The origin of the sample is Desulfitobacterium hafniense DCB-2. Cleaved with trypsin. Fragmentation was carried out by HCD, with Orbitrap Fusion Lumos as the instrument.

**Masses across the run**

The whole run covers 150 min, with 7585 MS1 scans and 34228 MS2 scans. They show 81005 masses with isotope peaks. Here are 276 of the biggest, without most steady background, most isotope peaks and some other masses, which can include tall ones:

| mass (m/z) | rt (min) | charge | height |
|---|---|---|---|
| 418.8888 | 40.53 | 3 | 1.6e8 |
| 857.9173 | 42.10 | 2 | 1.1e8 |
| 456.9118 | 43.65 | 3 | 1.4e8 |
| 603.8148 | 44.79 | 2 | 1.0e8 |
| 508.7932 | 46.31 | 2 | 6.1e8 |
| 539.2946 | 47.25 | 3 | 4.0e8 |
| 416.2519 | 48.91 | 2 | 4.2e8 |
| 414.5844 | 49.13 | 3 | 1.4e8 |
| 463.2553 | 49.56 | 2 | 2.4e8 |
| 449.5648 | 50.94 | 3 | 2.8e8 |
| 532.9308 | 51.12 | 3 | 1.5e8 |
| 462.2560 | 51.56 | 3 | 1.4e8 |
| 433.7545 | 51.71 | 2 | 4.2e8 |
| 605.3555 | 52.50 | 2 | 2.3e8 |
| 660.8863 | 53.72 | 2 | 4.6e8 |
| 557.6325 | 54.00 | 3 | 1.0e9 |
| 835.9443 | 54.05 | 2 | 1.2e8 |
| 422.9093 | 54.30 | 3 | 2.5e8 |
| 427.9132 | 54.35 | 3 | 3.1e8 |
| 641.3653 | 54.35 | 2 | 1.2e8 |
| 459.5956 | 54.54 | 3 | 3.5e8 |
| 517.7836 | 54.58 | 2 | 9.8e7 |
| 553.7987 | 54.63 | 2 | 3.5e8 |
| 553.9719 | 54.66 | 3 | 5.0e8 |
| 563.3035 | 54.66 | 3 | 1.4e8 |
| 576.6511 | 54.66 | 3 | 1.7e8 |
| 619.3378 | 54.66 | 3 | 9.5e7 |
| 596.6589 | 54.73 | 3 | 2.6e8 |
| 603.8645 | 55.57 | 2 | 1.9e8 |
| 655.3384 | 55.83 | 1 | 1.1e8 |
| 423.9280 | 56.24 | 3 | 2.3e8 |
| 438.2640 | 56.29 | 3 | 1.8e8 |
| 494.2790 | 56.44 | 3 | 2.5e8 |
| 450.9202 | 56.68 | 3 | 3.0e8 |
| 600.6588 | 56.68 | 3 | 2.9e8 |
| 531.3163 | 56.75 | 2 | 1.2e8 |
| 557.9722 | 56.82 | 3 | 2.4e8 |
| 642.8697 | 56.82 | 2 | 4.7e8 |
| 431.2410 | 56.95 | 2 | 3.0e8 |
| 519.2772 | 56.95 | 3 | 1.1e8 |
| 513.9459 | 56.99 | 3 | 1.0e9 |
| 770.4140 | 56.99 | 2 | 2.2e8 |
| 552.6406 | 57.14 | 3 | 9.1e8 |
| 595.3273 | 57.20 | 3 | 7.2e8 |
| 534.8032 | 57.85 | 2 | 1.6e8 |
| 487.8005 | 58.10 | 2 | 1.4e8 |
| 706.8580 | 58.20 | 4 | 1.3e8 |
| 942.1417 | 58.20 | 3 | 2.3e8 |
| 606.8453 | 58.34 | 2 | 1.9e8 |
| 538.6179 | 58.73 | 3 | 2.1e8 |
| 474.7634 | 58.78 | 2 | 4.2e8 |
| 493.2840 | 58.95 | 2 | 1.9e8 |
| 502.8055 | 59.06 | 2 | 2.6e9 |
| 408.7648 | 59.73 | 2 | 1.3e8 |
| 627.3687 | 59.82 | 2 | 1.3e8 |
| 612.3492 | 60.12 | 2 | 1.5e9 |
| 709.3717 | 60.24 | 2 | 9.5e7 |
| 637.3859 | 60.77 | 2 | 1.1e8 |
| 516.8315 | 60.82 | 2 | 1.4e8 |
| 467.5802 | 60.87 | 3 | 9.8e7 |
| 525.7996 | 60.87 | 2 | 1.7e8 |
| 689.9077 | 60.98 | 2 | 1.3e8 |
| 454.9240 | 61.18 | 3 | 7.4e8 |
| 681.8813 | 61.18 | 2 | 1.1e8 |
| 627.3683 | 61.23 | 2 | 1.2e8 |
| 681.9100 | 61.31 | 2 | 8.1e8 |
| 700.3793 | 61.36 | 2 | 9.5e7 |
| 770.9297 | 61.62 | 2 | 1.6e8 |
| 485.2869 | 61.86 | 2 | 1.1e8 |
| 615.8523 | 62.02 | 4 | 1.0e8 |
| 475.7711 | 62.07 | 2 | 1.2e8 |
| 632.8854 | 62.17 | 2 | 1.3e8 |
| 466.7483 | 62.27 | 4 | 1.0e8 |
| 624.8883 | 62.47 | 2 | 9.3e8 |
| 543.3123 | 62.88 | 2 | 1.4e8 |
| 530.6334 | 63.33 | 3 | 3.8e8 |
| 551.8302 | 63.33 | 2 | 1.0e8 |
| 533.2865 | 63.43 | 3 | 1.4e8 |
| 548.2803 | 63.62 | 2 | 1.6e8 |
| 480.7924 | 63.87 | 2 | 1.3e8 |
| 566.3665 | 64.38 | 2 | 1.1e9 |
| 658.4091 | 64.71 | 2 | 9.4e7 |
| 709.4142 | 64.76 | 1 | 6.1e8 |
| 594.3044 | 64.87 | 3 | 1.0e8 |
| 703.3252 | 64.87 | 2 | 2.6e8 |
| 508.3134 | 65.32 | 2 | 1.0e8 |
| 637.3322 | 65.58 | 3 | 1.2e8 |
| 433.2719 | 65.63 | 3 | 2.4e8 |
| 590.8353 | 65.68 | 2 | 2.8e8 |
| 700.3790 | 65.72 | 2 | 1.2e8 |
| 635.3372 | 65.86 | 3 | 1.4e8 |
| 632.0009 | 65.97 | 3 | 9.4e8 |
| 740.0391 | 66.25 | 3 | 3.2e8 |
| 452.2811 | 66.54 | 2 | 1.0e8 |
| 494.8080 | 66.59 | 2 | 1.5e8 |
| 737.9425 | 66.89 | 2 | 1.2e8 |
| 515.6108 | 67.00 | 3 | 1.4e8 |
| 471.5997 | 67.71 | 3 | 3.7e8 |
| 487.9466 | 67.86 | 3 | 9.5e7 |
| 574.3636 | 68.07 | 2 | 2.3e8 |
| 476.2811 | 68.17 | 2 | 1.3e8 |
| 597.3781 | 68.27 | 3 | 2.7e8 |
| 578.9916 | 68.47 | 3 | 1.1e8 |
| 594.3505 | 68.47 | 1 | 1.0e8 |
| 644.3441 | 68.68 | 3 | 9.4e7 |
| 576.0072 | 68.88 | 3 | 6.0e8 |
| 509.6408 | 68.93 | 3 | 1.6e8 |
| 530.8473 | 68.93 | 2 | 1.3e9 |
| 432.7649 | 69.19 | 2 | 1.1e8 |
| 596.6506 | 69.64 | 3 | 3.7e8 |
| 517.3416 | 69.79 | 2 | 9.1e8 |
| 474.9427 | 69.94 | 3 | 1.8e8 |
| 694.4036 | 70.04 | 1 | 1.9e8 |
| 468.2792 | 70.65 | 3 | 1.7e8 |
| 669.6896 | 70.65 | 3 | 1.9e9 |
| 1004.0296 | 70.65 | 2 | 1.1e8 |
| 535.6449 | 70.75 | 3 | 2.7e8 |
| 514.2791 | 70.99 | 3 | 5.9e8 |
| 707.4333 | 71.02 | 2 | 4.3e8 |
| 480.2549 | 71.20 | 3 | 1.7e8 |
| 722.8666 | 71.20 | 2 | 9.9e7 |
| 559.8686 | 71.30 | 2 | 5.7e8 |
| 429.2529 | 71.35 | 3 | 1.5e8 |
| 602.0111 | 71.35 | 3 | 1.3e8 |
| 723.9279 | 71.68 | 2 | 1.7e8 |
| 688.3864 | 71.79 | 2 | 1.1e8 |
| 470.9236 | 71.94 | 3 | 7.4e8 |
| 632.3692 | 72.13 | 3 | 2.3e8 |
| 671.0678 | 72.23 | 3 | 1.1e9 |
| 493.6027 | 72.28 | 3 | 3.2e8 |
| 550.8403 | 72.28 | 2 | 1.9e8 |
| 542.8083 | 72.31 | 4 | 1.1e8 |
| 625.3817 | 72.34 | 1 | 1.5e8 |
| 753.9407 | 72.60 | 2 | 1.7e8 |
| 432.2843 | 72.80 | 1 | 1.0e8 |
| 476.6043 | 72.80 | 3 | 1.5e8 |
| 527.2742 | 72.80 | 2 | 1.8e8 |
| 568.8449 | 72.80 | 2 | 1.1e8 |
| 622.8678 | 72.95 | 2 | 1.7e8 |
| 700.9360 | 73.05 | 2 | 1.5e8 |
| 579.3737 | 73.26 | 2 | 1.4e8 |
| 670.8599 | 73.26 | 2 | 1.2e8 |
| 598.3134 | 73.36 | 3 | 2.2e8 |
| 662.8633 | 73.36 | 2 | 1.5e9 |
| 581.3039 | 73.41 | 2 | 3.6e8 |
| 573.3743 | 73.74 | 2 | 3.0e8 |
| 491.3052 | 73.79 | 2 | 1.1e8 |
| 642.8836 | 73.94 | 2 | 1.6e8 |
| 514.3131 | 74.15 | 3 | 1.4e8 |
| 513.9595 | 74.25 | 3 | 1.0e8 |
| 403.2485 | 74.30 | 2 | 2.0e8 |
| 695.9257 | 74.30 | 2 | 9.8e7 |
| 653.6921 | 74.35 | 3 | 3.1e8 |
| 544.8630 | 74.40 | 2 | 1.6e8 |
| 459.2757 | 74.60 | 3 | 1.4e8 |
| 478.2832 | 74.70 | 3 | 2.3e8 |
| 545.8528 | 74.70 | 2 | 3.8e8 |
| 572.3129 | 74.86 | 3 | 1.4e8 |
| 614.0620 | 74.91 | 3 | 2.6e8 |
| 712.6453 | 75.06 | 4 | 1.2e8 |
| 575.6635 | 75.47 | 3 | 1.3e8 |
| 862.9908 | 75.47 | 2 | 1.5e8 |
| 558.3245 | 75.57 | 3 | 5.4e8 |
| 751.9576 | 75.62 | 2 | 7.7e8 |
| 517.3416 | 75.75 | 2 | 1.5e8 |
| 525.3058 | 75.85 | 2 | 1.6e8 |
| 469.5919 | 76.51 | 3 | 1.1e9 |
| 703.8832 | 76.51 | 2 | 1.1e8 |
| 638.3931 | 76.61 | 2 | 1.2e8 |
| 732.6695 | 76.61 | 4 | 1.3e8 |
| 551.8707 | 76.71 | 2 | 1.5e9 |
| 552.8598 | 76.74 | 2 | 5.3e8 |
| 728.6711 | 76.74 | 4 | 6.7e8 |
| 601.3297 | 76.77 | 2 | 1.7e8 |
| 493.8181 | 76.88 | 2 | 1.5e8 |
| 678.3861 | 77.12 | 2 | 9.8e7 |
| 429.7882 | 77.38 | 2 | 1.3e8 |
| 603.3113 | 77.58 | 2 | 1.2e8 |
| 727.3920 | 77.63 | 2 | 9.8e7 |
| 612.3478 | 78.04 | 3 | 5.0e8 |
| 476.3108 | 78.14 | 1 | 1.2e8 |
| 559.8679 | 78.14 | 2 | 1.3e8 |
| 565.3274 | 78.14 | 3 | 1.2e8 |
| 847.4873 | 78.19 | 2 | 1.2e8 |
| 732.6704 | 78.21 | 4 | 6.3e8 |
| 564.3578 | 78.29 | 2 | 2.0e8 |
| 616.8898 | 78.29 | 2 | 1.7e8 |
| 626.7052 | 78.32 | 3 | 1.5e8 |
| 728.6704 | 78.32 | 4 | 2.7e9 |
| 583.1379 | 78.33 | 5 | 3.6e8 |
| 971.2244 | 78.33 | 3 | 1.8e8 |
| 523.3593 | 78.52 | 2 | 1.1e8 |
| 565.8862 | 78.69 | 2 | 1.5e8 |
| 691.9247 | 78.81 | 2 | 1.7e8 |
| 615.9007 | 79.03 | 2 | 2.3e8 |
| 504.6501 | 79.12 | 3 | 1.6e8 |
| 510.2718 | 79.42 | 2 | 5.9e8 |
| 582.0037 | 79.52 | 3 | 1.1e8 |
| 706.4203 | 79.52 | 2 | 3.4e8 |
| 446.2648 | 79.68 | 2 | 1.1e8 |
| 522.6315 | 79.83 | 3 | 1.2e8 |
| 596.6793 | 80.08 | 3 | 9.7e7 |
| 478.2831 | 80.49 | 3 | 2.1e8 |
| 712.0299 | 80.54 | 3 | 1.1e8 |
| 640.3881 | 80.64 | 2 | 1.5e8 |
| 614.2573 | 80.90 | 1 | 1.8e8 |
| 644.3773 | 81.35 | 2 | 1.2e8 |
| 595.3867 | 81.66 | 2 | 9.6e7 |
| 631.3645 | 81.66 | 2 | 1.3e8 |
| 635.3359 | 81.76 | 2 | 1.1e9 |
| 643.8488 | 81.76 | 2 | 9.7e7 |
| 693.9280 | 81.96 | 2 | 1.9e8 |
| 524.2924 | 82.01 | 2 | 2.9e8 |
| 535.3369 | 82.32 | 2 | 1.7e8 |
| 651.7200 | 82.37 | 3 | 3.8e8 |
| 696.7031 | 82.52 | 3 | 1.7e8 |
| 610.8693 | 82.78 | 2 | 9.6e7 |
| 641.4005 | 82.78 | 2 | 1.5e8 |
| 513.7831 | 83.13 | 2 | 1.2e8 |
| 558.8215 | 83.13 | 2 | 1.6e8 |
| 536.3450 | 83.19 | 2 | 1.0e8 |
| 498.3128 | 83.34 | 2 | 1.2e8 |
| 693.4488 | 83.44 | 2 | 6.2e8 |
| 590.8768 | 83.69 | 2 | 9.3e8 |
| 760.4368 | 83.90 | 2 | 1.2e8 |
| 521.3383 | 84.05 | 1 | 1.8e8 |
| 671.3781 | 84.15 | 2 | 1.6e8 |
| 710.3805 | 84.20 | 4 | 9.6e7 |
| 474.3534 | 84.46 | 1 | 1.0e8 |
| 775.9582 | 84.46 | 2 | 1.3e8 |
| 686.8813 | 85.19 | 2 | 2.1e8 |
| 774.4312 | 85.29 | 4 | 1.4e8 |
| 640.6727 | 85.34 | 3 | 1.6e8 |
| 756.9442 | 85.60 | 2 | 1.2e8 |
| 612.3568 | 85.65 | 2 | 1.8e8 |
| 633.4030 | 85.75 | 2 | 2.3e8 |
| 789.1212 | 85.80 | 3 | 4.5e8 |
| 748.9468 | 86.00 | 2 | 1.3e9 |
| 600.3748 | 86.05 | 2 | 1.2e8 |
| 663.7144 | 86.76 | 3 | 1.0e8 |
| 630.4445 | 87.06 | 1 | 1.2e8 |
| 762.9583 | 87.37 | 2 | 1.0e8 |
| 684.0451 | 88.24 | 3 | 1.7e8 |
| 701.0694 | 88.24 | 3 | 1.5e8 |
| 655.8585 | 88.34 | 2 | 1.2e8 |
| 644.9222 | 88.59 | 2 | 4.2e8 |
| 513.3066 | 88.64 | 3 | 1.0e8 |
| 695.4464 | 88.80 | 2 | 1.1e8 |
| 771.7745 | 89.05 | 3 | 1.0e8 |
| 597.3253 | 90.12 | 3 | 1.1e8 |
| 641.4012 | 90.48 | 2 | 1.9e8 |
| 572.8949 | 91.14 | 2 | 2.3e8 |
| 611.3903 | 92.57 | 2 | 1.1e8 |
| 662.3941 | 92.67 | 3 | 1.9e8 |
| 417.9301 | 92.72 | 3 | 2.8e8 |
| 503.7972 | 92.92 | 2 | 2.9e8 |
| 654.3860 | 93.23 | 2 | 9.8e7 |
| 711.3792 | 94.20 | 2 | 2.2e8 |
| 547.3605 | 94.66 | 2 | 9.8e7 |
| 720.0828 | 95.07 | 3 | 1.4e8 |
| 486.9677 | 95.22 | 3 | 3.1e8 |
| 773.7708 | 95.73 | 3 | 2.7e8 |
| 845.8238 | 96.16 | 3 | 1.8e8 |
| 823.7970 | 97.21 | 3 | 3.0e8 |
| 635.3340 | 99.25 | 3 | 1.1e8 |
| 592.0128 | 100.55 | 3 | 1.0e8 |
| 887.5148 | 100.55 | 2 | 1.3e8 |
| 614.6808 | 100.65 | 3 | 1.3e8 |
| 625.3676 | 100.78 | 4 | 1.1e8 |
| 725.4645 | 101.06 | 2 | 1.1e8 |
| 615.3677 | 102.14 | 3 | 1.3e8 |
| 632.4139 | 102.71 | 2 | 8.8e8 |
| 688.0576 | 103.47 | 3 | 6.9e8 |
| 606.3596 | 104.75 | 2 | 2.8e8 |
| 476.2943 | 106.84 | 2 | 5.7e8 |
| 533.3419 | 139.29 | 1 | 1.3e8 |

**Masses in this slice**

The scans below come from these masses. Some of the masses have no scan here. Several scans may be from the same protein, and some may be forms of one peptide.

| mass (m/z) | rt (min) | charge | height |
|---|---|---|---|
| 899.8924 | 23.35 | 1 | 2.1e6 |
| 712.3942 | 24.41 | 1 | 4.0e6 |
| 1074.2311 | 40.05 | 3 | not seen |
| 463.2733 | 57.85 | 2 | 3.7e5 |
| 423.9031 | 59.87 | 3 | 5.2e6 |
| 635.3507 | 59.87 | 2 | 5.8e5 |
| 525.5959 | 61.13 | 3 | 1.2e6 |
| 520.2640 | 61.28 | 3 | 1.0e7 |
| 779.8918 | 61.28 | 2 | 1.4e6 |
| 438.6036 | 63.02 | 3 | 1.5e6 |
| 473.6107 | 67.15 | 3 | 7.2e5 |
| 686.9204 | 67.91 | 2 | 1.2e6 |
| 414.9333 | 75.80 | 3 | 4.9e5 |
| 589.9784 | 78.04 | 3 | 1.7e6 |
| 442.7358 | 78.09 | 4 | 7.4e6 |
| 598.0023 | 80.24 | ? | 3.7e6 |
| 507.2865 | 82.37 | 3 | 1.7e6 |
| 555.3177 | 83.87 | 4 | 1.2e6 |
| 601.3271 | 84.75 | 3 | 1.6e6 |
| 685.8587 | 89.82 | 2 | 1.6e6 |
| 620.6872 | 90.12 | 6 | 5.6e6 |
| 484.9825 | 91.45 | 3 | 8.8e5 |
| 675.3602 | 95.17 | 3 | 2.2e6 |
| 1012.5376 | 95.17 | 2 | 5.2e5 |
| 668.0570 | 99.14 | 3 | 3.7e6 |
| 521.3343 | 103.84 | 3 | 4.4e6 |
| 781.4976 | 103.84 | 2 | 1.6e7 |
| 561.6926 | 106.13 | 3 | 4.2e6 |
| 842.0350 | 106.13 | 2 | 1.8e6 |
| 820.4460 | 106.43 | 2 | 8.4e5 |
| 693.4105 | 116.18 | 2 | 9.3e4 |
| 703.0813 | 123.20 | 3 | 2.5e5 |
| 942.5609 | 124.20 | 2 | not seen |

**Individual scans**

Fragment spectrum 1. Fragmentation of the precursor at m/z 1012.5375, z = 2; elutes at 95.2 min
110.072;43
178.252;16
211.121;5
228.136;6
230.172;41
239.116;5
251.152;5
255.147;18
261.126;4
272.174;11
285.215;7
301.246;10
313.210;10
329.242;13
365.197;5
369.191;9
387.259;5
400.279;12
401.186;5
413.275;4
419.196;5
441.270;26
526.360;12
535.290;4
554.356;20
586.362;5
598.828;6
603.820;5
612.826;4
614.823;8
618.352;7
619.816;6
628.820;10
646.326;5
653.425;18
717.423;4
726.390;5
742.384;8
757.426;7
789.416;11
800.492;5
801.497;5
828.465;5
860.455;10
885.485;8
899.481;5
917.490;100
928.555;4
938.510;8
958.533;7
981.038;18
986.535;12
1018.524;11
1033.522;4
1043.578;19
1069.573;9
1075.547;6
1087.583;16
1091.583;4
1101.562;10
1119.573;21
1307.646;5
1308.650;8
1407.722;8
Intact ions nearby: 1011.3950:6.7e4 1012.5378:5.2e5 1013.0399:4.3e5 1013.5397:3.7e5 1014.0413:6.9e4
What it could be:
* [+229.1629]-M[+15.9949]QIVFQDPYASLNPR (90%)
Source protein: Oligopeptide/dipeptide ABC transporter, ATPase subunit (Dhaf_3017, B8FZX9)
Assigned peaks:
- intact tag, 230.172
- y2-NH3, 255.147
- y2, 272.174
- y3-NH3, 369.191
- internal-PYAS, 419.196
- b2-CH4SO, 441.270
- b3-CH4SO, 554.356
- b3, 618.352
- internal-PYASLN, 646.326
- b4-CH4SO, 653.425
- b4, 717.423
- b5-CH4SO, 800.492
- b5-CH4SO isotope, 801.497
- y8-H2O, 899.481
- y8, 917.490
- b6-CH4SO, 928.555
- b7-CH4SO, 1043.578
- y11, 1307.646

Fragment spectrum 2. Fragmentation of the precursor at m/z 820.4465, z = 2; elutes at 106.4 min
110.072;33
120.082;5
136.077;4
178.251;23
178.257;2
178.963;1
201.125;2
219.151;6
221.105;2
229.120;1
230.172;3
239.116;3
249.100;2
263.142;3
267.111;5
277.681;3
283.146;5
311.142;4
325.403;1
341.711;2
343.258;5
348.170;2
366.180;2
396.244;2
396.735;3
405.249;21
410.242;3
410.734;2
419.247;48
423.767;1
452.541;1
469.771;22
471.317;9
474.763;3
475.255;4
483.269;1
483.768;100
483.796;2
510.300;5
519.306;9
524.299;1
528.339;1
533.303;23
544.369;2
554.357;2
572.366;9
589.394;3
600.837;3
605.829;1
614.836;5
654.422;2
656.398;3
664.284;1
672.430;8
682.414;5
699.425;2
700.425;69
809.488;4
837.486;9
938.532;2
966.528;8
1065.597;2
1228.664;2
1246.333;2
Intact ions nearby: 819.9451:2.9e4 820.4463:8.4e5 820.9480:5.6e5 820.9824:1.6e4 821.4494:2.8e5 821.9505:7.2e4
What it could be:
* [+229.1629]-LQTQHEVYFVF (99%)
Source protein: Peptidase M42 family protein (Dhaf_2766, B8FX71)
Assigned peaks:
- immonium H, 110.072
- immonium F, 120.082
- immonium Y, 136.077
- internal-EV-CO, 201.125
- internal-EV, 229.120
- intact tag, 230.172
- internal-HE-CO, 239.116
- internal-HE-H2O, 249.100
- internal-VY, 263.142
- internal-HE, 267.111
- internal-YF-CO, 283.146
- internal-YF, 311.142
- b1, 343.258
- internal-HEV-H2O, 348.170
- internal-HEV, 366.180
- b5-H2O^2+, 410.242
- b5-NH3^2+, 410.734
- b5^2+, 419.247
- b2, 471.317
- b6-H2O^2+, 474.763
- b6-NH3^2+, 475.255
- b6^2+, 483.768
- b7-H2O^2+, 524.299
- b7^2+, 533.303
- a3, 544.369
- b3-H2O, 554.357
- b3, 572.366
- b8-H2O^2+, 605.829
- b8^2+, 614.836
- a4, 672.430
- b4-H2O, 682.414
- b4, 700.425
- a5, 809.488
- b5, 837.486
- a6, 938.532
- b6, 966.528
- b7, 1065.597
- b8, 1228.664

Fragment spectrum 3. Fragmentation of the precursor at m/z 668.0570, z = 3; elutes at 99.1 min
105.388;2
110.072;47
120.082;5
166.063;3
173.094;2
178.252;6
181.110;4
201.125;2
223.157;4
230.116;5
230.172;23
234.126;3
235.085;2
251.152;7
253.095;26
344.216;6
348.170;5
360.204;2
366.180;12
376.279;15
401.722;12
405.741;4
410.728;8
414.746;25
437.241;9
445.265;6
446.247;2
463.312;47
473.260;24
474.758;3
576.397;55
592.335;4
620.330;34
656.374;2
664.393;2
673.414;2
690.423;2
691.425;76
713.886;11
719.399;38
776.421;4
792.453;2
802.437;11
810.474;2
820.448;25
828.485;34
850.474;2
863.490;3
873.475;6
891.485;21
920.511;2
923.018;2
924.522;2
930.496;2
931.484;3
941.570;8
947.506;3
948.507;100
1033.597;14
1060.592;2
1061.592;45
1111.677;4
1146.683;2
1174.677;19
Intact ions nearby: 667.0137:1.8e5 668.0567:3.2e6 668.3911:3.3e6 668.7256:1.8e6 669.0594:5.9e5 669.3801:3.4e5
What it could be:
* [+229.1629]-NEFVTAGLLHDISK[+229.1629] (99%)
Source protein: Metal dependent phosphohydrolase (Dhaf_4085, B8FT78)
Assigned peaks:
- immonium H, 110.072
- immonium F, 120.082
- internal-TA, 173.094
- internal-VT, 201.125
- y2-H2O^2+, 223.157
- internal-TAG, 230.116
- intact tag, 230.172
- internal-LH, 251.152
- internal-HD, 253.095
- b1, 344.216
- internal-LHD, 366.180
- y1, 376.279
- y5-H2O^2+, 405.741
- y5^2+, 414.746
- a2, 445.265
- y2, 463.312
- b2, 473.260
- y3, 576.397
- a3, 592.335
- b3, 620.330
- b10^2+, 656.374
- y4-H2O, 673.414
- y4, 691.425
- b11^2+, 713.886
- b4, 719.399
- a5, 792.453
- b5-H2O, 802.437
- y5-H2O, 810.474
- b5, 820.448
- y5, 828.485
- a6, 863.490
- b6-H2O, 873.475
- b6, 891.485
- a7, 920.511
- b7-H2O, 930.496
- b7-NH3, 931.484
- y6, 941.570
- b7, 948.507
- a8, 1033.597
- b8, 1061.592
- y8, 1111.677
- a9, 1146.683
- b9, 1174.677

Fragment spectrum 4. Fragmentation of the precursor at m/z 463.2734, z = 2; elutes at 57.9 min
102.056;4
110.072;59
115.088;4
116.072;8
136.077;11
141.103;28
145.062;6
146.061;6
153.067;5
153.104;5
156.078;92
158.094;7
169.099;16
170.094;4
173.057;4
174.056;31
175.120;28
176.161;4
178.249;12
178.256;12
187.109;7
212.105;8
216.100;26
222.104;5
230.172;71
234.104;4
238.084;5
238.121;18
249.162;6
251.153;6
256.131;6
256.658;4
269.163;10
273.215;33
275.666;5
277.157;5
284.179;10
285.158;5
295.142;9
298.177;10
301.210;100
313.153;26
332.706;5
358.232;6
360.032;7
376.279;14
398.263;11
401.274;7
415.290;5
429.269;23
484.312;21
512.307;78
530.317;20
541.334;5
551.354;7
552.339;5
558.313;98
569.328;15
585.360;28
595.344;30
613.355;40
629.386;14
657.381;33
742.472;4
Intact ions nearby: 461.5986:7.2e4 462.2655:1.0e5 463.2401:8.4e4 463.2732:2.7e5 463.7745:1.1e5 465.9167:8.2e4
What it could be:
* [+229.1629]-AGAEVLH (98%)
Source protein: Ribulose-phosphate 3-epimerase (rpe, B8FS70)
Assigned peaks:
- immonium E, 102.056
- immonium H, 110.072
- y1, 156.078
- intact tag, 230.172
- y2-H2O, 251.153
- y2, 269.163
- a1, 273.215
- b1, 301.210
- b2, 358.232
- a3, 401.274
- b3, 429.269
- a4, 530.317
- b4, 558.313
- a5, 629.386
- b5, 657.381

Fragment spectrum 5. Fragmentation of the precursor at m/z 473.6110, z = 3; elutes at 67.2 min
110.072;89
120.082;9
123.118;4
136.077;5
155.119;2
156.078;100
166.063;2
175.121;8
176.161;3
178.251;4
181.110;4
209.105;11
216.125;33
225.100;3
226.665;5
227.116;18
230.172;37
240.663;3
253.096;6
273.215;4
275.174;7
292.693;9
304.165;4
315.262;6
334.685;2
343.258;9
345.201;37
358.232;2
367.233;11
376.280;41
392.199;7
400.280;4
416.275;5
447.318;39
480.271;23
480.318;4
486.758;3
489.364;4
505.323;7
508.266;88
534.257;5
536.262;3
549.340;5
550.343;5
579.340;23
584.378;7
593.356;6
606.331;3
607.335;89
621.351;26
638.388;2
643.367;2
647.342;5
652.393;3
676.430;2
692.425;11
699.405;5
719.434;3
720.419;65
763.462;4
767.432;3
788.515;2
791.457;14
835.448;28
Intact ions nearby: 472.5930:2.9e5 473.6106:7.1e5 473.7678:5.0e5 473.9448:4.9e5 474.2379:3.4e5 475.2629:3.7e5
What it could be:
* [+229.1629]-DYLVDHAK[+229.1629] (99%)
Source protein: site-specific DNA-methyltransferase (adenine-specific) (Dhaf_2617, B8FVD4)
Assigned peaks:
- immonium H, 110.072
- immonium Y, 136.077
- internal-HA-CO, 181.110
- internal-HA, 209.105
- internal-DH-CO, 225.100
- intact tag, 230.172
- internal-DH, 253.096
- y3^2+, 292.693
- b1, 345.201
- y1, 376.280
- y2, 447.318
- a2, 480.271
- b6^2+, 486.758
- b2, 508.266
- y3, 584.378
- a3, 593.356
- b3, 621.351
- a4, 692.425
- y4, 699.405
- b4, 720.419
- b5, 835.448

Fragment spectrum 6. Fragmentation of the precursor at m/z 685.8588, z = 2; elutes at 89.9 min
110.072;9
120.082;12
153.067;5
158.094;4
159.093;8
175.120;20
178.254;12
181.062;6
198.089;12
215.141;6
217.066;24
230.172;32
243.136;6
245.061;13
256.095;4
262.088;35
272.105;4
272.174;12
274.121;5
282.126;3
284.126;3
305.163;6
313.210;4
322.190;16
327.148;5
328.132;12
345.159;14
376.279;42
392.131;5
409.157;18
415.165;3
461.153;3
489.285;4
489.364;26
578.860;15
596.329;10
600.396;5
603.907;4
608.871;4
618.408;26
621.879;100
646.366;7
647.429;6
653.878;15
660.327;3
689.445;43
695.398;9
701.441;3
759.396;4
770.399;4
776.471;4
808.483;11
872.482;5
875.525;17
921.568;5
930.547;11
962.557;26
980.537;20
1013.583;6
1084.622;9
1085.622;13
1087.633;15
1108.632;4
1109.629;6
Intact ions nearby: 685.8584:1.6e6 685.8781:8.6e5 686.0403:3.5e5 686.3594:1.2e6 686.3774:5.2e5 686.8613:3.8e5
What it could be:
* M[+15.9949]NFSWAEIK[+229.1629] (99%)
Source protein: Flagellar M-ring protein (Dhaf_4150, B8FTR6)
Assigned peaks:
- immonium F, 120.082
- immonium W, 159.093
- b2-CH4SO, 198.089
- intact tag, 230.172
- b2-NH3, 245.061
- b2, 262.088
- b3-CH4SO, 345.159
- y1, 376.279
- b3-NH3, 392.131
- b3, 409.157
- y2, 489.364
- y3-H2O, 600.396
- y3, 618.408
- y4, 689.445
- y5, 875.525
- y6, 962.557
- y7, 1109.629

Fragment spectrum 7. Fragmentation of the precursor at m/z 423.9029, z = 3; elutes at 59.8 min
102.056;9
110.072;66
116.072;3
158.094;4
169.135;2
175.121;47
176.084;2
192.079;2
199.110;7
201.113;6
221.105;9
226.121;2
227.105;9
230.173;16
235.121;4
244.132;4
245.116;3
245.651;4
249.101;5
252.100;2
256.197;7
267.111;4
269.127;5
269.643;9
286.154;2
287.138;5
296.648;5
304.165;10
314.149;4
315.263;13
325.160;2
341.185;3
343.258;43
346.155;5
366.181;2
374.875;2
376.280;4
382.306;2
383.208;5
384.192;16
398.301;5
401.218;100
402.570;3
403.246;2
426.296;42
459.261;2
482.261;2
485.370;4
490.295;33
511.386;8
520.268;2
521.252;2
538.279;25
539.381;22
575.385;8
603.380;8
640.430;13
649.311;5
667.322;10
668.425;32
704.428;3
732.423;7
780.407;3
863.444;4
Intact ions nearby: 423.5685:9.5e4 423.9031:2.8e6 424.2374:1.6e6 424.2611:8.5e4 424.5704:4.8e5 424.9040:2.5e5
What it could be:
* [+229.1629]-LM[+15.9949]IEHPER (99%)
Source protein: Ribulose-phosphate 3-epimerase (rpe, B8FS70)
Assigned peaks:
- immonium E, 102.056
- immonium H, 110.072
- y1-NH3, 158.094
- y1, 175.121
- internal-PE-CO, 199.110
- y3^2+, 201.113
- internal-PE, 227.105
- intact tag, 230.173
- internal-HP, 235.121
- internal-EH-H2O, 249.101
- internal-EH, 267.111
- y4^2+, 269.643
- y2-H2O, 286.154
- y2-NH3, 287.138
- y2, 304.165
- a1, 315.263
- y5-H2O^2+, 325.160
- b1, 343.258
- y3-H2O, 383.208
- y3-NH3, 384.192
- y3, 401.218
- prec-CH4SO^3+, 402.570
- b2-CH4SO, 426.296
- b2, 490.295
- y4-H2O, 520.268
- y4-NH3, 521.252
- y4, 538.279
- b3-CH4SO, 539.381
- a3, 575.385
- b3, 603.380
- y5-H2O, 649.311
- y5, 667.322
- b4-CH4SO, 668.425
- a4, 704.428
- b4, 732.423
- y6, 780.407
- y7-CH4SO, 863.444

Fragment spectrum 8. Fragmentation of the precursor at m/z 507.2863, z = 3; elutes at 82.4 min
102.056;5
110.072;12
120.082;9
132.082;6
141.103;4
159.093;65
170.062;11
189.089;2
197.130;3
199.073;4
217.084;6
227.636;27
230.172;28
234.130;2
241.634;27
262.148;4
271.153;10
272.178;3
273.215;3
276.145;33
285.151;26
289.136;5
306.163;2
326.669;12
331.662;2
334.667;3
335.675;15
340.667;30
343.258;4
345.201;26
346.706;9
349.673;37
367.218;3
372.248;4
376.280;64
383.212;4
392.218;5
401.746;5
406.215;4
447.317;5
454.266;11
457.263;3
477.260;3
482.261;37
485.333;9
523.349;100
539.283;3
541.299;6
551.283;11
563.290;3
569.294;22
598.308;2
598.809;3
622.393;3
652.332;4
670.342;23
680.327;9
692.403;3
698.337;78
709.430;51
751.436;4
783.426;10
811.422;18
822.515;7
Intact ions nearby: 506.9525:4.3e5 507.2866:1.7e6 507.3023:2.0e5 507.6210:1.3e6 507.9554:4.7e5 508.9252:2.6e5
What it could be:
* [+229.1629]-DHSEIWFK[+229.1629] (99%)
Source protein: tRNA (guanine-N(7)-)-methyltransferase (trmB, B8G1D7)
Assigned peaks:
- immonium E, 102.056
- immonium H, 110.072
- immonium F, 120.082
- immonium W, 159.093
- internal-SE-CO, 189.089
- internal-SE-H2O, 199.073
- internal-SE, 217.084
- intact tag, 230.172
- b2^2+, 241.634
- b3-H2O^2+, 276.145
- b3^2+, 285.151
- b4-H2O^2+, 340.667
- b1, 345.201
- y3-NH3^2+, 346.706
- b4^2+, 349.673
- y1, 376.280
- b5^2+, 406.215
- a2, 454.266
- b2, 482.261
- y2, 523.349
- a3, 541.299
- b3-H2O, 551.283
- b3, 569.294
- a4, 670.342
- b4-H2O, 680.327
- y3-NH3, 692.403
- b4, 698.337
- y3, 709.430
- a5, 783.426
- b5, 811.422
- y4, 822.515

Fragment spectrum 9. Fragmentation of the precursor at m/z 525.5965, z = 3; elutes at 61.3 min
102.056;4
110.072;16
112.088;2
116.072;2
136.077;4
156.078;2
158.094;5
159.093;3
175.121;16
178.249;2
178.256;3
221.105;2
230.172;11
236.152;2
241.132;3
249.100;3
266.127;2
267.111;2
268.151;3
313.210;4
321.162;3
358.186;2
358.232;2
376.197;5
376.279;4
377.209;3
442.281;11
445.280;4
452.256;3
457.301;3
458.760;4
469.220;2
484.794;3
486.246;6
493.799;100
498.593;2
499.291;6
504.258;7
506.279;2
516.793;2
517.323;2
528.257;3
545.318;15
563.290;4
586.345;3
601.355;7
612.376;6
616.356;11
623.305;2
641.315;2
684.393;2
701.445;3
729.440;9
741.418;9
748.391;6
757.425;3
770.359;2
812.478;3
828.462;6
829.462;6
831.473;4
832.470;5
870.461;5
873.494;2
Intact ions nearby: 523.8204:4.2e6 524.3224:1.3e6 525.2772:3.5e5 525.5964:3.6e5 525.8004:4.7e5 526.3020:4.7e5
What it could be: no confident match

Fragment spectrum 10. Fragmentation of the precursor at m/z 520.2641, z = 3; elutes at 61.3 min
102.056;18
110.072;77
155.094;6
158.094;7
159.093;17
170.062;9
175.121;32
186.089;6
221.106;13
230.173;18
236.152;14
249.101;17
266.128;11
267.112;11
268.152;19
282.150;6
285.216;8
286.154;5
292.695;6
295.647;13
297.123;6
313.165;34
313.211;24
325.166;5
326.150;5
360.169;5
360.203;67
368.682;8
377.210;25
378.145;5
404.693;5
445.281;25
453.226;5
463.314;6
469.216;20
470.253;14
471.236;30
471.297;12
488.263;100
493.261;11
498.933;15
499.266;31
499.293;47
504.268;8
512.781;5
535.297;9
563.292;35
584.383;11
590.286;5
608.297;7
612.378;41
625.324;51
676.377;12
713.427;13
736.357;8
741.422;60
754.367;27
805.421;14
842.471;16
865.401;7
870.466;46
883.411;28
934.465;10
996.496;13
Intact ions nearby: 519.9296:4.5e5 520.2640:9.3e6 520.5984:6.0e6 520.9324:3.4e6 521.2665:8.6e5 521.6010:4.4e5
What it could be:
* [+229.1629]-M[+15.9949]WLEEHQGQR (99%)
Source protein: 4Fe-4S ferredoxin-type domain-containing protein (Dhaf_2860, B8FXG4)
Assigned peaks:
- immonium E, 102.056
- immonium H, 110.072
- y1-NH3, 158.094
- immonium W, 159.093
- y1, 175.121
- internal-QG, 186.089
- intact tag, 230.173
- internal-EH-H2O, 249.101
- internal-HQ, 266.128
- internal-EH, 267.112
- y2-NH3, 286.154
- y5^2+, 313.165
- y3, 360.203
- y6-H2O^2+, 368.682
- b1, 377.210
- y4-H2O, 470.253
- y4-NH3, 471.236
- y4, 488.263
- prec-CH4SO^3+, 498.933
- b2-CH4SO, 499.293
- a2, 535.297
- b2, 563.292
- y5-NH3, 608.297
- b3-CH4SO, 612.378
- y5, 625.324
- b3, 676.377
- y6-H2O, 736.357
- b4-CH4SO, 741.422
- y6, 754.367
- b4, 805.421
- y7-H2O, 865.401
- b5-CH4SO, 870.466
- y7, 883.411
- b5, 934.465
- y8, 996.496

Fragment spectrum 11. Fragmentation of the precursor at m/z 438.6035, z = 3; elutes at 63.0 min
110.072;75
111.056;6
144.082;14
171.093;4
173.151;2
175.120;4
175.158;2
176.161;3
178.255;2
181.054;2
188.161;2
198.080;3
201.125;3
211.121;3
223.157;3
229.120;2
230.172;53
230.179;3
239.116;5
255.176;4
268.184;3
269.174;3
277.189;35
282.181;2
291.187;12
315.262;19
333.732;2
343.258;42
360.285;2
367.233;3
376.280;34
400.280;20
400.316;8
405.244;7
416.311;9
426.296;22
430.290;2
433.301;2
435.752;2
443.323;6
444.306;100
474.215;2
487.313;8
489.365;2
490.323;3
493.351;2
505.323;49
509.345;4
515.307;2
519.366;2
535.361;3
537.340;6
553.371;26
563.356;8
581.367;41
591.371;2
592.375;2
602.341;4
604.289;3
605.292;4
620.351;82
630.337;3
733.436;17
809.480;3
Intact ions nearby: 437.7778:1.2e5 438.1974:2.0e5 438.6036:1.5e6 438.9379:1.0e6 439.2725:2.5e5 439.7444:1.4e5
What it could be:
* [+229.1629]-ITHIDEK[+229.1629] (99%)
Source protein: Peptidase M42 family protein (Dhaf_2766, B8FX71)
Assigned peaks:
- immonium H, 110.072
- internal-ID-CO, 201.125
- internal-TH-CO, 211.121
- internal-ID, 229.120
- intact tag, 230.172
- internal-TH, 239.116
- b3-H2O^2+, 282.181
- b3^2+, 291.187
- a1, 315.262
- b1, 343.258
- y1, 376.280
- b5^2+, 405.244
- a2, 416.311
- b2-H2O, 426.296
- y5^2+, 435.752
- b2, 444.306
- y2-H2O, 487.313
- y2, 505.323
- a3, 553.371
- b3-H2O, 563.356
- b3, 581.367
- y3-H2O, 602.341
- y3, 620.351
- y4, 733.436
- b5, 809.480

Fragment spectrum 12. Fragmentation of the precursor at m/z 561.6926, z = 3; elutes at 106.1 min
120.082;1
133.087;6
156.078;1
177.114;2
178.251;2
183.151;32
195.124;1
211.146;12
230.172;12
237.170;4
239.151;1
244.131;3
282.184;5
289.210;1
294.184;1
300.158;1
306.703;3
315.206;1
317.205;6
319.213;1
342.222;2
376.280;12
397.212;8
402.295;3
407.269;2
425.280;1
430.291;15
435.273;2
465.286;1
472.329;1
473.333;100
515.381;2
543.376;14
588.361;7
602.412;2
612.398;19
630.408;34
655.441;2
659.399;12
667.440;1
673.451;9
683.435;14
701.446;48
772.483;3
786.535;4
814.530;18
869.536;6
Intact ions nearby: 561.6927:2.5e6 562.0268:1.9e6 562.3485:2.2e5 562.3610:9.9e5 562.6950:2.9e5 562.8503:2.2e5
What it could be:
* [+229.1629]-SLISAIPIADPK[+229.1629] (99%)
Source protein: Oligopeptide/dipeptide ABC transporter, ATPase subunit (Dhaf_3017, B8FZX9)
Assigned peaks:
- internal-IP-CO, 183.151
- internal-IP, 211.146
- intact tag, 230.172
- y2^2+, 237.170
- internal-AIP, 282.184
- a1, 289.210
- internal-IAD, 300.158
- b1, 317.205
- y1, 376.280
- internal-PIAD, 397.212
- a2, 402.295
- b2, 430.291
- y6^2+, 435.273
- y2, 473.333
- a3, 515.381
- b3, 543.376
- y3, 588.361
- a4, 602.412
- b4-H2O, 612.398
- b4, 630.408
- y4, 659.399
- a5, 673.451
- b5-H2O, 683.435
- b5, 701.446
- y5, 772.483
- a6, 786.535
- b6, 814.530
- y6, 869.536

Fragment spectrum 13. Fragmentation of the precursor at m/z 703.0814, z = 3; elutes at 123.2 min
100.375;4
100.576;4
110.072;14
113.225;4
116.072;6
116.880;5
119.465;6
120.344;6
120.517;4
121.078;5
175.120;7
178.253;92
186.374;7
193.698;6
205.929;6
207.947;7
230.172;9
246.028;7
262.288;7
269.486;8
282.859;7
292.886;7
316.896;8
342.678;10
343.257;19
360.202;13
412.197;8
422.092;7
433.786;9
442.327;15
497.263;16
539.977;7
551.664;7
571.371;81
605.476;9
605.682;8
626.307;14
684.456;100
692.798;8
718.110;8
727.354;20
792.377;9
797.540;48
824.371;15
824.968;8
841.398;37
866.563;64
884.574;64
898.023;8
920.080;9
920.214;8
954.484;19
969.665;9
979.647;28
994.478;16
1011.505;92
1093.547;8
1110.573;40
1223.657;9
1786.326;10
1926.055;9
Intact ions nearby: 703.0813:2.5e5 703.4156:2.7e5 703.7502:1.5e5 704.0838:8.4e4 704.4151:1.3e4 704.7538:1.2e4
What it could be:
* [+229.1629]-IVELLSLVGLNTEHANR (99%)
Source protein: Oligopeptide/dipeptide ABC transporter, ATPase subunit (Dhaf_3017, B8FZX9)
Assigned peaks:
- immonium H, 110.072
- y1, 175.120
- intact tag, 230.172
- b1, 343.257
- y3, 360.202
- y7-H2O^2+, 412.197
- b2, 442.327
- y4, 497.263
- b3, 571.371
- y5, 626.307
- b4, 684.456
- y6, 727.354
- b5, 797.540
- y7-NH3, 824.371
- y7, 841.398
- b6-H2O, 866.563
- b6, 884.574
- y8, 954.484
- b7-H2O, 979.647
- y9-NH3, 994.478
- y9, 1011.505
- y10-NH3, 1093.547
- y10, 1110.573
- y11, 1223.657

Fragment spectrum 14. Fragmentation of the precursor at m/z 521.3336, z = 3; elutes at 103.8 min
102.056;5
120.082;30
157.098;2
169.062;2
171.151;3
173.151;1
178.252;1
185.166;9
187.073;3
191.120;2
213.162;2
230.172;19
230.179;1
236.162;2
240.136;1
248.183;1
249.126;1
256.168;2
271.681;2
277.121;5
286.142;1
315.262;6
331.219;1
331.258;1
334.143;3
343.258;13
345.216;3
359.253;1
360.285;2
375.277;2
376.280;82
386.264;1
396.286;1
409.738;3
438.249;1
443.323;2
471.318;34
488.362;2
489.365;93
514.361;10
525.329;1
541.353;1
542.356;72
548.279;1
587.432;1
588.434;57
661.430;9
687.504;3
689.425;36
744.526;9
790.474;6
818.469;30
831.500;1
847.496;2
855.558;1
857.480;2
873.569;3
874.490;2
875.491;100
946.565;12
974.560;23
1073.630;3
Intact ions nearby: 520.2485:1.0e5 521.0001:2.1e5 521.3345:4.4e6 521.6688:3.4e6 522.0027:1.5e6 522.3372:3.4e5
What it could be:
* [+229.1629]-IQAFEGVVIK[+229.1629] (99%)
Source protein: Large ribosomal subunit protein bL19 (rplS, B8FRL1)
Assigned peaks:
- immonium E, 102.056
- immonium F, 120.082
- internal-GV, 157.098
- internal-EG-H2O, 169.062
- internal-VI-CO, 185.166
- internal-EG, 187.073
- internal-VI, 213.162
- intact tag, 230.172
- internal-FE-CO, 249.126
- internal-GVV, 256.168
- internal-FE, 277.121
- internal-EGV, 286.142
- a1, 315.262
- internal-FEG, 334.143
- b1, 343.258
- y1-NH3, 359.253
- y1, 376.280
- a2, 443.323
- b2, 471.318
- y2, 489.365
- a3, 514.361
- b3-NH3, 525.329
- b3, 542.356
- y3, 588.434
- a4, 661.430
- y4, 687.504
- b4, 689.425
- y5, 744.526
- a5, 790.474
- b5, 818.469
- a6, 847.496
- y6-H2O, 855.558
- b6-H2O, 857.480
- y6, 873.569
- b6, 875.491
- a7, 946.565
- b7, 974.560
- b8, 1073.630

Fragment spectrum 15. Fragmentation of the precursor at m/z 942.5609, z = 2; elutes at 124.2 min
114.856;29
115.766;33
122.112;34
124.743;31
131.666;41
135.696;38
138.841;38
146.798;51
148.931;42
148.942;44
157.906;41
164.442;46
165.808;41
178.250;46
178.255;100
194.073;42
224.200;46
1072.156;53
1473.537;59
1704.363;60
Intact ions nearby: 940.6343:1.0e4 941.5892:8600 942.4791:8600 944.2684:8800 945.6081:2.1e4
What it could be: no peptide assigned

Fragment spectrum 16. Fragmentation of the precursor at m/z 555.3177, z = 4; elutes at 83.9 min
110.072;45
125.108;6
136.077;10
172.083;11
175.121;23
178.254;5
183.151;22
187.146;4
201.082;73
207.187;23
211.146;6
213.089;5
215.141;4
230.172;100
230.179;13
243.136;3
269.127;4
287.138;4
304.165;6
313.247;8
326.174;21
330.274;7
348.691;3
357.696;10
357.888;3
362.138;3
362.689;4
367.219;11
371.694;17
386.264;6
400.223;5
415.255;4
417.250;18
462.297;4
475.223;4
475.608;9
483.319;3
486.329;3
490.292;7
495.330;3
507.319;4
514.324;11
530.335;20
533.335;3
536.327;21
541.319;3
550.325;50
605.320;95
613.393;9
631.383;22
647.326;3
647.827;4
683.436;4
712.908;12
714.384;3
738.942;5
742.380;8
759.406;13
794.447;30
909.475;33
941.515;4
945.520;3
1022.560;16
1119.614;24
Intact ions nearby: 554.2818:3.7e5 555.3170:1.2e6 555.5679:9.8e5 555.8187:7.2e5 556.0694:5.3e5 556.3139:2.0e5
What it could be:
* [+229.1629]-PYDHK[+229.1629]PLDYTLLER (99%)
Source protein: Peptidase M42 family protein (Dhaf_2766, B8FX71)
Assigned peaks:
- immonium H, 110.072
- immonium Y, 136.077
- y1, 175.121
- internal-PL-CO, 183.151
- internal-TL-CO, 187.146
- internal-PL, 211.146
- internal-TL, 215.141
- intact tag, 230.172
- internal-LE, 243.136
- y2-NH3, 287.138
- y2, 304.165
- internal-PLD, 326.174
- b4-H2O^2+, 362.689
- b5^3+, 367.219
- b4^2+, 371.694
- y3-NH3, 400.223
- y3, 417.250
- a2, 462.297
- b8^3+, 475.608
- b2, 490.292
- internal-HK[+229.1629], 495.330
- y4, 530.335
- b5-H2O^2+, 541.319
- b5^2+, 550.325
- b3, 605.320
- y5, 631.383
- internal-K[+229.1629]PLD, 683.436
- b8^2+, 712.908
- a4, 714.384
- y10^2+, 738.942
- b4, 742.380
- y6, 794.447
- y7, 909.475
- y8, 1022.560
- y9, 1119.614

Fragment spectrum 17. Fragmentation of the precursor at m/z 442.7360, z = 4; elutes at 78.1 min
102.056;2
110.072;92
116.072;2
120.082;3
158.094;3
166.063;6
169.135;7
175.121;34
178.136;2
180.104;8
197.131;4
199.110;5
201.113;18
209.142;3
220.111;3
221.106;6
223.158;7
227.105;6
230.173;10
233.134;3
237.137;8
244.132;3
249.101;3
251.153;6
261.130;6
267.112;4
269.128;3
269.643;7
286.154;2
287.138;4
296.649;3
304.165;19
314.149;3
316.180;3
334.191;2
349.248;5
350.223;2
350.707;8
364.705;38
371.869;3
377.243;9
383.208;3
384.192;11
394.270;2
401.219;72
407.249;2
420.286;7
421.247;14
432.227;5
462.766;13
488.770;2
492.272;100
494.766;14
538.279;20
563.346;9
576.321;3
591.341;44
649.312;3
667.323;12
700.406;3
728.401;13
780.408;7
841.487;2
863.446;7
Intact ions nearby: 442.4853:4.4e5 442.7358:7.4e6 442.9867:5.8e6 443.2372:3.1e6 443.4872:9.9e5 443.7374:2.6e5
Relative to scan 7, the neutral mass is about 498.23 Da heavier. Shared peaks include that scan's y1, y2, y3, y3^2+, y4, y4^2+, y5 and y6. Shifted by that mass: scan 7's b1 to 841.487 (b5 here).
What it could be:
* [+229.1629]-FDVHLM[+15.9949]IEHPER (99%)
Source protein: Ribulose-phosphate 3-epimerase (rpe, B8FS70)
Assigned peaks:
- immonium E, 102.056
- immonium H, 110.072
- immonium F, 120.082
- y1-NH3, 158.094
- y1, 175.121
- internal-PE-CO, 199.110
- y3^2+, 201.113
- internal-VH-CO, 209.142
- internal-HL-CO, 223.158
- internal-PE, 227.105
- intact tag, 230.173
- internal-VH, 237.137
- internal-EH-H2O, 249.101
- internal-HL, 251.153
- y4-NH3^2+, 261.130
- internal-EH, 267.112
- y4^2+, 269.643
- y2-H2O, 286.154
- y2-NH3, 287.138
- y2, 304.165
- a1, 349.248
- internal-VHL, 350.223
- b4^2+, 364.705
- b1, 377.243
- y3-H2O, 383.208
- y3-NH3, 384.192
- y3, 401.219
- b5^2+, 421.247
- b2, 492.272
- b6^2+, 494.766
- y4, 538.279
- a3, 563.346
- b3, 591.341
- y5-H2O, 649.312
- y5, 667.323
- a4, 700.406
- b4, 728.401
- y6, 780.408
- b5, 841.487
- y7-CH4SO, 863.446

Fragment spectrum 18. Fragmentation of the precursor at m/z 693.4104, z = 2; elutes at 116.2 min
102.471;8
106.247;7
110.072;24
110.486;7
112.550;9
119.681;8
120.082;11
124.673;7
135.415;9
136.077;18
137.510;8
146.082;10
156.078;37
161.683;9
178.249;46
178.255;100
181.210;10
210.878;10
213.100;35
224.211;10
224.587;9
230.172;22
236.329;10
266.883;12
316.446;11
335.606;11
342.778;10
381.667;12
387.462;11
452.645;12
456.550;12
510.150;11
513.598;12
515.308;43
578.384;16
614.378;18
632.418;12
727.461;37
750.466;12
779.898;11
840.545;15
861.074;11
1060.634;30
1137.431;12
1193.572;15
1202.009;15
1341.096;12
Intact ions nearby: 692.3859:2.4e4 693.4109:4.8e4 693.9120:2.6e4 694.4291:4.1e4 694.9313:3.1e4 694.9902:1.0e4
What it could be:
* [+229.1629]-IGDVLLYGLGH (99%)
Source protein: 4Fe-4S ferredoxin-type domain-containing protein (Dhaf_2860, B8FXG4)
Assigned peaks:
- immonium H, 110.072
- immonium Y, 136.077
- y1, 156.078
- y2, 213.100
- intact tag, 230.172
- b3, 515.308
- b4, 614.378
- b5, 727.461
- b6, 840.545
- b8, 1060.634

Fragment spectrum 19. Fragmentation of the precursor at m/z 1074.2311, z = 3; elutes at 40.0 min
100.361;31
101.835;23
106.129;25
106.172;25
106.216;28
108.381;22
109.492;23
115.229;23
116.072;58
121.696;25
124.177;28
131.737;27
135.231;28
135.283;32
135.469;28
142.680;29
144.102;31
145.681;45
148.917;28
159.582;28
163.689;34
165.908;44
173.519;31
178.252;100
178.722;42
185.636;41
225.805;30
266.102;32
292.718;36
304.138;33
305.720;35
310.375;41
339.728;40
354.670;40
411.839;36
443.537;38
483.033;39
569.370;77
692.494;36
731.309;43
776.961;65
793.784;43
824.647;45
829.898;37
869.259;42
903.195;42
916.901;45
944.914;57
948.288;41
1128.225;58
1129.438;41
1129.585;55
What it could be: no reliable match

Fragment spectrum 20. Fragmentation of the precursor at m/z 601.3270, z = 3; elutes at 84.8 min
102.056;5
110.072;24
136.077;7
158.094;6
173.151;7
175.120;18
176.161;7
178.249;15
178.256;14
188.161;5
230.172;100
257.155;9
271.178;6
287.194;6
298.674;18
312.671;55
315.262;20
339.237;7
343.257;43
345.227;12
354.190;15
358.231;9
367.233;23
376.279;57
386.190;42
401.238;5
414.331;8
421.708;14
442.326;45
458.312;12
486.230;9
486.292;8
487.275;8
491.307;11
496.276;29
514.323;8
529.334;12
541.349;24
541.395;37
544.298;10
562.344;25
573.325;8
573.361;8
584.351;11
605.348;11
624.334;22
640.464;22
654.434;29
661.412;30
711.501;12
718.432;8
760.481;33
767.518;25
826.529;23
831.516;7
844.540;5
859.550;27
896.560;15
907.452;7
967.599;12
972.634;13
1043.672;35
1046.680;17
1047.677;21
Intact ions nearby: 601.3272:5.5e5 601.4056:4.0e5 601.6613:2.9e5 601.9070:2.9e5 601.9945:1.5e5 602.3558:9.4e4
What it could be:
* [+229.1629]-HEQM[+15.9949]AELLM[+15.9949]LGLR (99%)
Source protein: Heme chaperone HemW (Dhaf_4306, B8FUP1)
Assigned peaks:
- immonium E, 102.056
- immonium H, 110.072
- y1-NH3, 158.094
- y1, 175.120
- intact tag, 230.172
- y2-NH3, 271.178
- b3^2+, 312.671
- a1, 339.237
- y3, 345.227
- b1, 367.233
- b4^2+, 386.190
- b5^2+, 421.708
- y4, 458.312
- b6^2+, 486.230
- b2, 496.276
- y5-CH4SO, 541.349
- y5, 605.348
- b3, 624.334
- y6-CH4SO, 654.434
- y6, 718.432
- y7-CH4SO, 767.518
- y7, 831.516
- y8-CH4SO, 896.560
- b6-CH4SO, 907.452
- y9-CH4SO, 967.599

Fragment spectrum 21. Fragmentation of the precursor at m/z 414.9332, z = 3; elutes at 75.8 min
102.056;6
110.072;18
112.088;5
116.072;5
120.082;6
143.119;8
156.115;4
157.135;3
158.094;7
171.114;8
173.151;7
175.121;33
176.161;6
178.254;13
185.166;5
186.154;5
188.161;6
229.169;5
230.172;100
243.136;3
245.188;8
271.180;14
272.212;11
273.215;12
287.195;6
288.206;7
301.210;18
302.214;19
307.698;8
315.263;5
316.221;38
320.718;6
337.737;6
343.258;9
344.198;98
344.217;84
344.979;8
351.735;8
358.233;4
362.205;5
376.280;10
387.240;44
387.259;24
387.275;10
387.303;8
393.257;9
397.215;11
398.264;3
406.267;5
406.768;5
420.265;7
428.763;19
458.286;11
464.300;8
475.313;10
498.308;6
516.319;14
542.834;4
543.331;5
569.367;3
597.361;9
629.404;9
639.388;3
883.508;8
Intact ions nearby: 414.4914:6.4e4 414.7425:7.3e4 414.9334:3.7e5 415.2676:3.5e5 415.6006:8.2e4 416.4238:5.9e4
What it could be:
* [+229.1629]-IDRIEVIR (99%)
Source protein: Large ribosomal subunit protein bL19 (rplS, B8FRL1)
Assigned peaks:
- immonium E, 102.056
- immonium R-NH3, 112.088
- y1-NH3, 158.094
- y1, 175.121
- intact tag, 230.172
- y2-NH3, 271.180
- y2, 288.206
- b3^2+, 307.698
- a1, 315.263
- b1, 343.258
- y3, 387.275
- y6^2+, 393.257
- b5^2+, 428.763
- b2, 458.286
- y4-H2O, 498.308
- y4, 516.319
- b3-NH3, 597.361
- y5, 629.404
- y7-NH3, 883.508

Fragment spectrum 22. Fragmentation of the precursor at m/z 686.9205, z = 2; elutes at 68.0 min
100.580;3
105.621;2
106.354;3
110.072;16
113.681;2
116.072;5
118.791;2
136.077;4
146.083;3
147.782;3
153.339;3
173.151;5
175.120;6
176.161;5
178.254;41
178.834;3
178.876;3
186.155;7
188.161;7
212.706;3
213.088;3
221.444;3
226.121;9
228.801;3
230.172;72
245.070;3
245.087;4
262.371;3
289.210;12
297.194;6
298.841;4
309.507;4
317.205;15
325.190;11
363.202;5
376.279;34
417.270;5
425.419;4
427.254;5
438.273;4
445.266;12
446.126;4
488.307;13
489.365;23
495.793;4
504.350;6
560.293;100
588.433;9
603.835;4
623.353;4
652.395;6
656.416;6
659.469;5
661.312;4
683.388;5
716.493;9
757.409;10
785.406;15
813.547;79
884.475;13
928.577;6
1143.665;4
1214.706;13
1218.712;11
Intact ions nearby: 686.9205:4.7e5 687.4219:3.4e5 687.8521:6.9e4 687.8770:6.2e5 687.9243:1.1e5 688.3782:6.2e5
What it could be:
* [+229.1629]-SQDPGAVIK[+229.1629] (99%)
Source protein: Metal dependent phosphohydrolase (Dhaf_4085, B8FT78)
Assigned peaks:
- internal-DP, 213.088
- internal-PGA, 226.121
- intact tag, 230.172
- a1, 289.210
- b1, 317.205
- internal-PGAV, 325.190
- y1, 376.279
- a2, 417.270
- b2-H2O, 427.254
- internal-PGAVI, 438.273
- b2, 445.266
- y2, 489.365
- b3, 560.293
- y3, 588.433
- y4, 659.469
- y5, 716.493
- a6, 757.409
- b6, 785.406
- y6, 813.547
- b7, 884.475
- y7, 928.577

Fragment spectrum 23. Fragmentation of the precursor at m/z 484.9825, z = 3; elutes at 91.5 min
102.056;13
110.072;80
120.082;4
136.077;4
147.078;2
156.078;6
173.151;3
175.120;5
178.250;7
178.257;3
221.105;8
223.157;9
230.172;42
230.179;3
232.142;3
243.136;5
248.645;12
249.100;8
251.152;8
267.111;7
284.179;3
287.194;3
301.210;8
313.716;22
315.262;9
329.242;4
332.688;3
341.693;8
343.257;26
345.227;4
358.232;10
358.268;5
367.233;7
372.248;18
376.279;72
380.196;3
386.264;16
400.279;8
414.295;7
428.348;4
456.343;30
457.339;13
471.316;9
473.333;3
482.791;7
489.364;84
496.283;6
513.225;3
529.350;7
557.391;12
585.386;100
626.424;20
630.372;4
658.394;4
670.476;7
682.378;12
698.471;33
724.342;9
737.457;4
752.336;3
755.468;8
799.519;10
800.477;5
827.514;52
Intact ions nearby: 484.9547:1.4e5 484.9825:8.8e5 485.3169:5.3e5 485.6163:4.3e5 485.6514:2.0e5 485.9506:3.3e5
What it could be:
* [+229.1629]-LLEIQ[+0.9840]HLK[+229.1629] (99%)
Source protein: Oligopeptide/dipeptide ABC transporter, ATPase subunit (Dhaf_3017, B8FZX9)
Assigned peaks:
- immonium E, 102.056
- immonium H, 110.072
- internal-HL-CO, 223.157
- intact tag, 230.172
- internal-LE, 243.136
- internal-HL, 251.152
- internal-Q[+0.9840]H, 267.111
- y3^2+, 313.716
- a1, 315.262
- b1, 343.257
- y1-H2O, 358.268
- y1, 376.279
- internal-IQ[+0.9840]H, 380.196
- a2, 428.348
- b2, 456.343
- b6^2+, 482.791
- y2, 489.364
- a3, 557.391
- b3, 585.386
- y3, 626.424
- a4, 670.476
- b4, 698.471
- y4-H2O, 737.457
- y4, 755.468
- a5, 799.519
- b5, 827.514

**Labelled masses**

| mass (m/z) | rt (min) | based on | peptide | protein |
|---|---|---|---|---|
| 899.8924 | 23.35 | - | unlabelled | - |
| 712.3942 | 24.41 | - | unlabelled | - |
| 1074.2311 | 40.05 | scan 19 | unlabelled | - |
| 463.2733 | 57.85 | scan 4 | [+229.1629]-AGAEVLH | rpe |
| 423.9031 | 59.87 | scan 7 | [+229.1629]-LM[+15.9949]IEHPER | rpe |
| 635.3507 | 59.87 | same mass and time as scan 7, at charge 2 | [+229.1629]-LM[+15.9949]IEHPER | rpe |
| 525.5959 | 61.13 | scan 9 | unlabelled | - |
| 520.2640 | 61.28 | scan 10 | [+229.1629]-M[+15.9949]WLEEHQGQR | 4Fe-4S ferredoxin-type domain-containing protein (B8FXG4) |
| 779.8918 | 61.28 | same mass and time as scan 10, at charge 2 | [+229.1629]-M[+15.9949]WLEEHQGQR | 4Fe-4S ferredoxin-type domain-containing protein (B8FXG4) |
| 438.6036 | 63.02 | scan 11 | [+229.1629]-ITHIDEK[+229.1629] | Peptidase M42 family protein (B8FX71) |
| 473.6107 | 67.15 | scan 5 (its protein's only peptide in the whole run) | [+229.1629]-DYLVDHAK[+229.1629] | site-specific DNA-methyltransferase (adenine-specific) (B8FVD4) (rests on one peptide) |
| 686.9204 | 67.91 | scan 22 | [+229.1629]-SQDPGAVIK[+229.1629] | Metal dependent phosphohydrolase (B8FT78) |
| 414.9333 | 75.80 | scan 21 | [+229.1629]-IDRIEVIR | rplS |
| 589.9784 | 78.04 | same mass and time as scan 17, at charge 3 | [+229.1629]-FDVHLM[+15.9949]IEHPER | rpe |
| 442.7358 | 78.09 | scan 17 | [+229.1629]-FDVHLM[+15.9949]IEHPER | rpe |
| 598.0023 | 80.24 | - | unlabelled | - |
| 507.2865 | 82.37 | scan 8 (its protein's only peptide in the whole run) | [+229.1629]-DHSEIWFK[+229.1629] | trmB (rests on one peptide) |
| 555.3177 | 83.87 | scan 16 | [+229.1629]-PYDHK[+229.1629]PLDYTLLER | Peptidase M42 family protein (B8FX71) |
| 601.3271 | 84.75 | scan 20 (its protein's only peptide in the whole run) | [+229.1629]-HEQM[+15.9949]AELLM[+15.9949]LGLR | Heme chaperone HemW (B8FUP1) (rests on one peptide) |
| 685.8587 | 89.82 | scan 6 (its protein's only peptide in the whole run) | M[+15.9949]NFSWAEIK[+229.1629] | Flagellar M-ring protein (B8FTR6) (rests on one peptide) |
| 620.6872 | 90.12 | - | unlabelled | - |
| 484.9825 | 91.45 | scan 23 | [+229.1629]-LLEIQ[+0.9840]HLK[+229.1629] | Oligopeptide/dipeptide ABC transporter, ATPase subunit (B8FZX9) |
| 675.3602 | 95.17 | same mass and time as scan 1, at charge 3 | [+229.1629]-M[+15.9949]QIVFQDPYASLNPR | Oligopeptide/dipeptide ABC transporter, ATPase subunit (B8FZX9) |
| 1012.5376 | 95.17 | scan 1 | [+229.1629]-M[+15.9949]QIVFQDPYASLNPR | Oligopeptide/dipeptide ABC transporter, ATPase subunit (B8FZX9) |
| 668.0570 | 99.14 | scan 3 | [+229.1629]-NEFVTAGLLHDISK[+229.1629] | Metal dependent phosphohydrolase (B8FT78) |
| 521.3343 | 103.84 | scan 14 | [+229.1629]-IQAFEGVVIK[+229.1629] | rplS |
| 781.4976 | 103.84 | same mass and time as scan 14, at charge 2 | [+229.1629]-IQAFEGVVIK[+229.1629] | rplS |
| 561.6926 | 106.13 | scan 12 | [+229.1629]-SLISAIPIADPK[+229.1629] | Oligopeptide/dipeptide ABC transporter, ATPase subunit (B8FZX9) |
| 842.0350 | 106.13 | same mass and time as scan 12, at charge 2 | [+229.1629]-SLISAIPIADPK[+229.1629] | Oligopeptide/dipeptide ABC transporter, ATPase subunit (B8FZX9) |
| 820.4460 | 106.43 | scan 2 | [+229.1629]-LQTQHEVYFVF | Peptidase M42 family protein (B8FX71) |
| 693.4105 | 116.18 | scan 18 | [+229.1629]-IGDVLLYGLGH | 4Fe-4S ferredoxin-type domain-containing protein (B8FXG4) |
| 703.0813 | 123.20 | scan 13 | [+229.1629]-IVELLSLVGLNTEHANR | Oligopeptide/dipeptide ABC transporter, ATPase subunit (B8FZX9) |
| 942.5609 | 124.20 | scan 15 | unlabelled | - |

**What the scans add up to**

- Scans 1, 12, 13 and 23: 4 peptides of Oligopeptide/dipeptide ABC transporter, ATPase subunit (Dhaf_3017, B8FZX9). These scans cover residues 7-14, 93-107, 134-150 and 253-264 of its 326 residues.
- Scans 2, 11 and 16: 3 peptides of Peptidase M42 family protein (Dhaf_2766, B8FX71). These scans cover residues 2-15, 76-82 and 185-195 of its 336 residues.
- Scans 3 and 22: 2 peptides of Metal dependent phosphohydrolase (Dhaf_4085, B8FT78). These scans cover residues 52-65 and 171-179 of its 223 residues.
- Scans 4, 7 and 17: 3 peptides of Ribulose-phosphate 3-epimerase (rpe, B8FS70). These scans cover residues 26-32 and 62-73 of its 224 residues.
- Scans 10 and 18: 2 peptides of 4Fe-4S ferredoxin-type domain-containing protein (Dhaf_2860, B8FXG4). These scans cover residues 54-64 and 634-643 of its 699 residues.
- Scans 14 and 21: 2 peptides of Large ribosomal subunit protein bL19 (rplS, B8FRL1). These scans cover residues 39-48 and 80-87 of its 113 residues.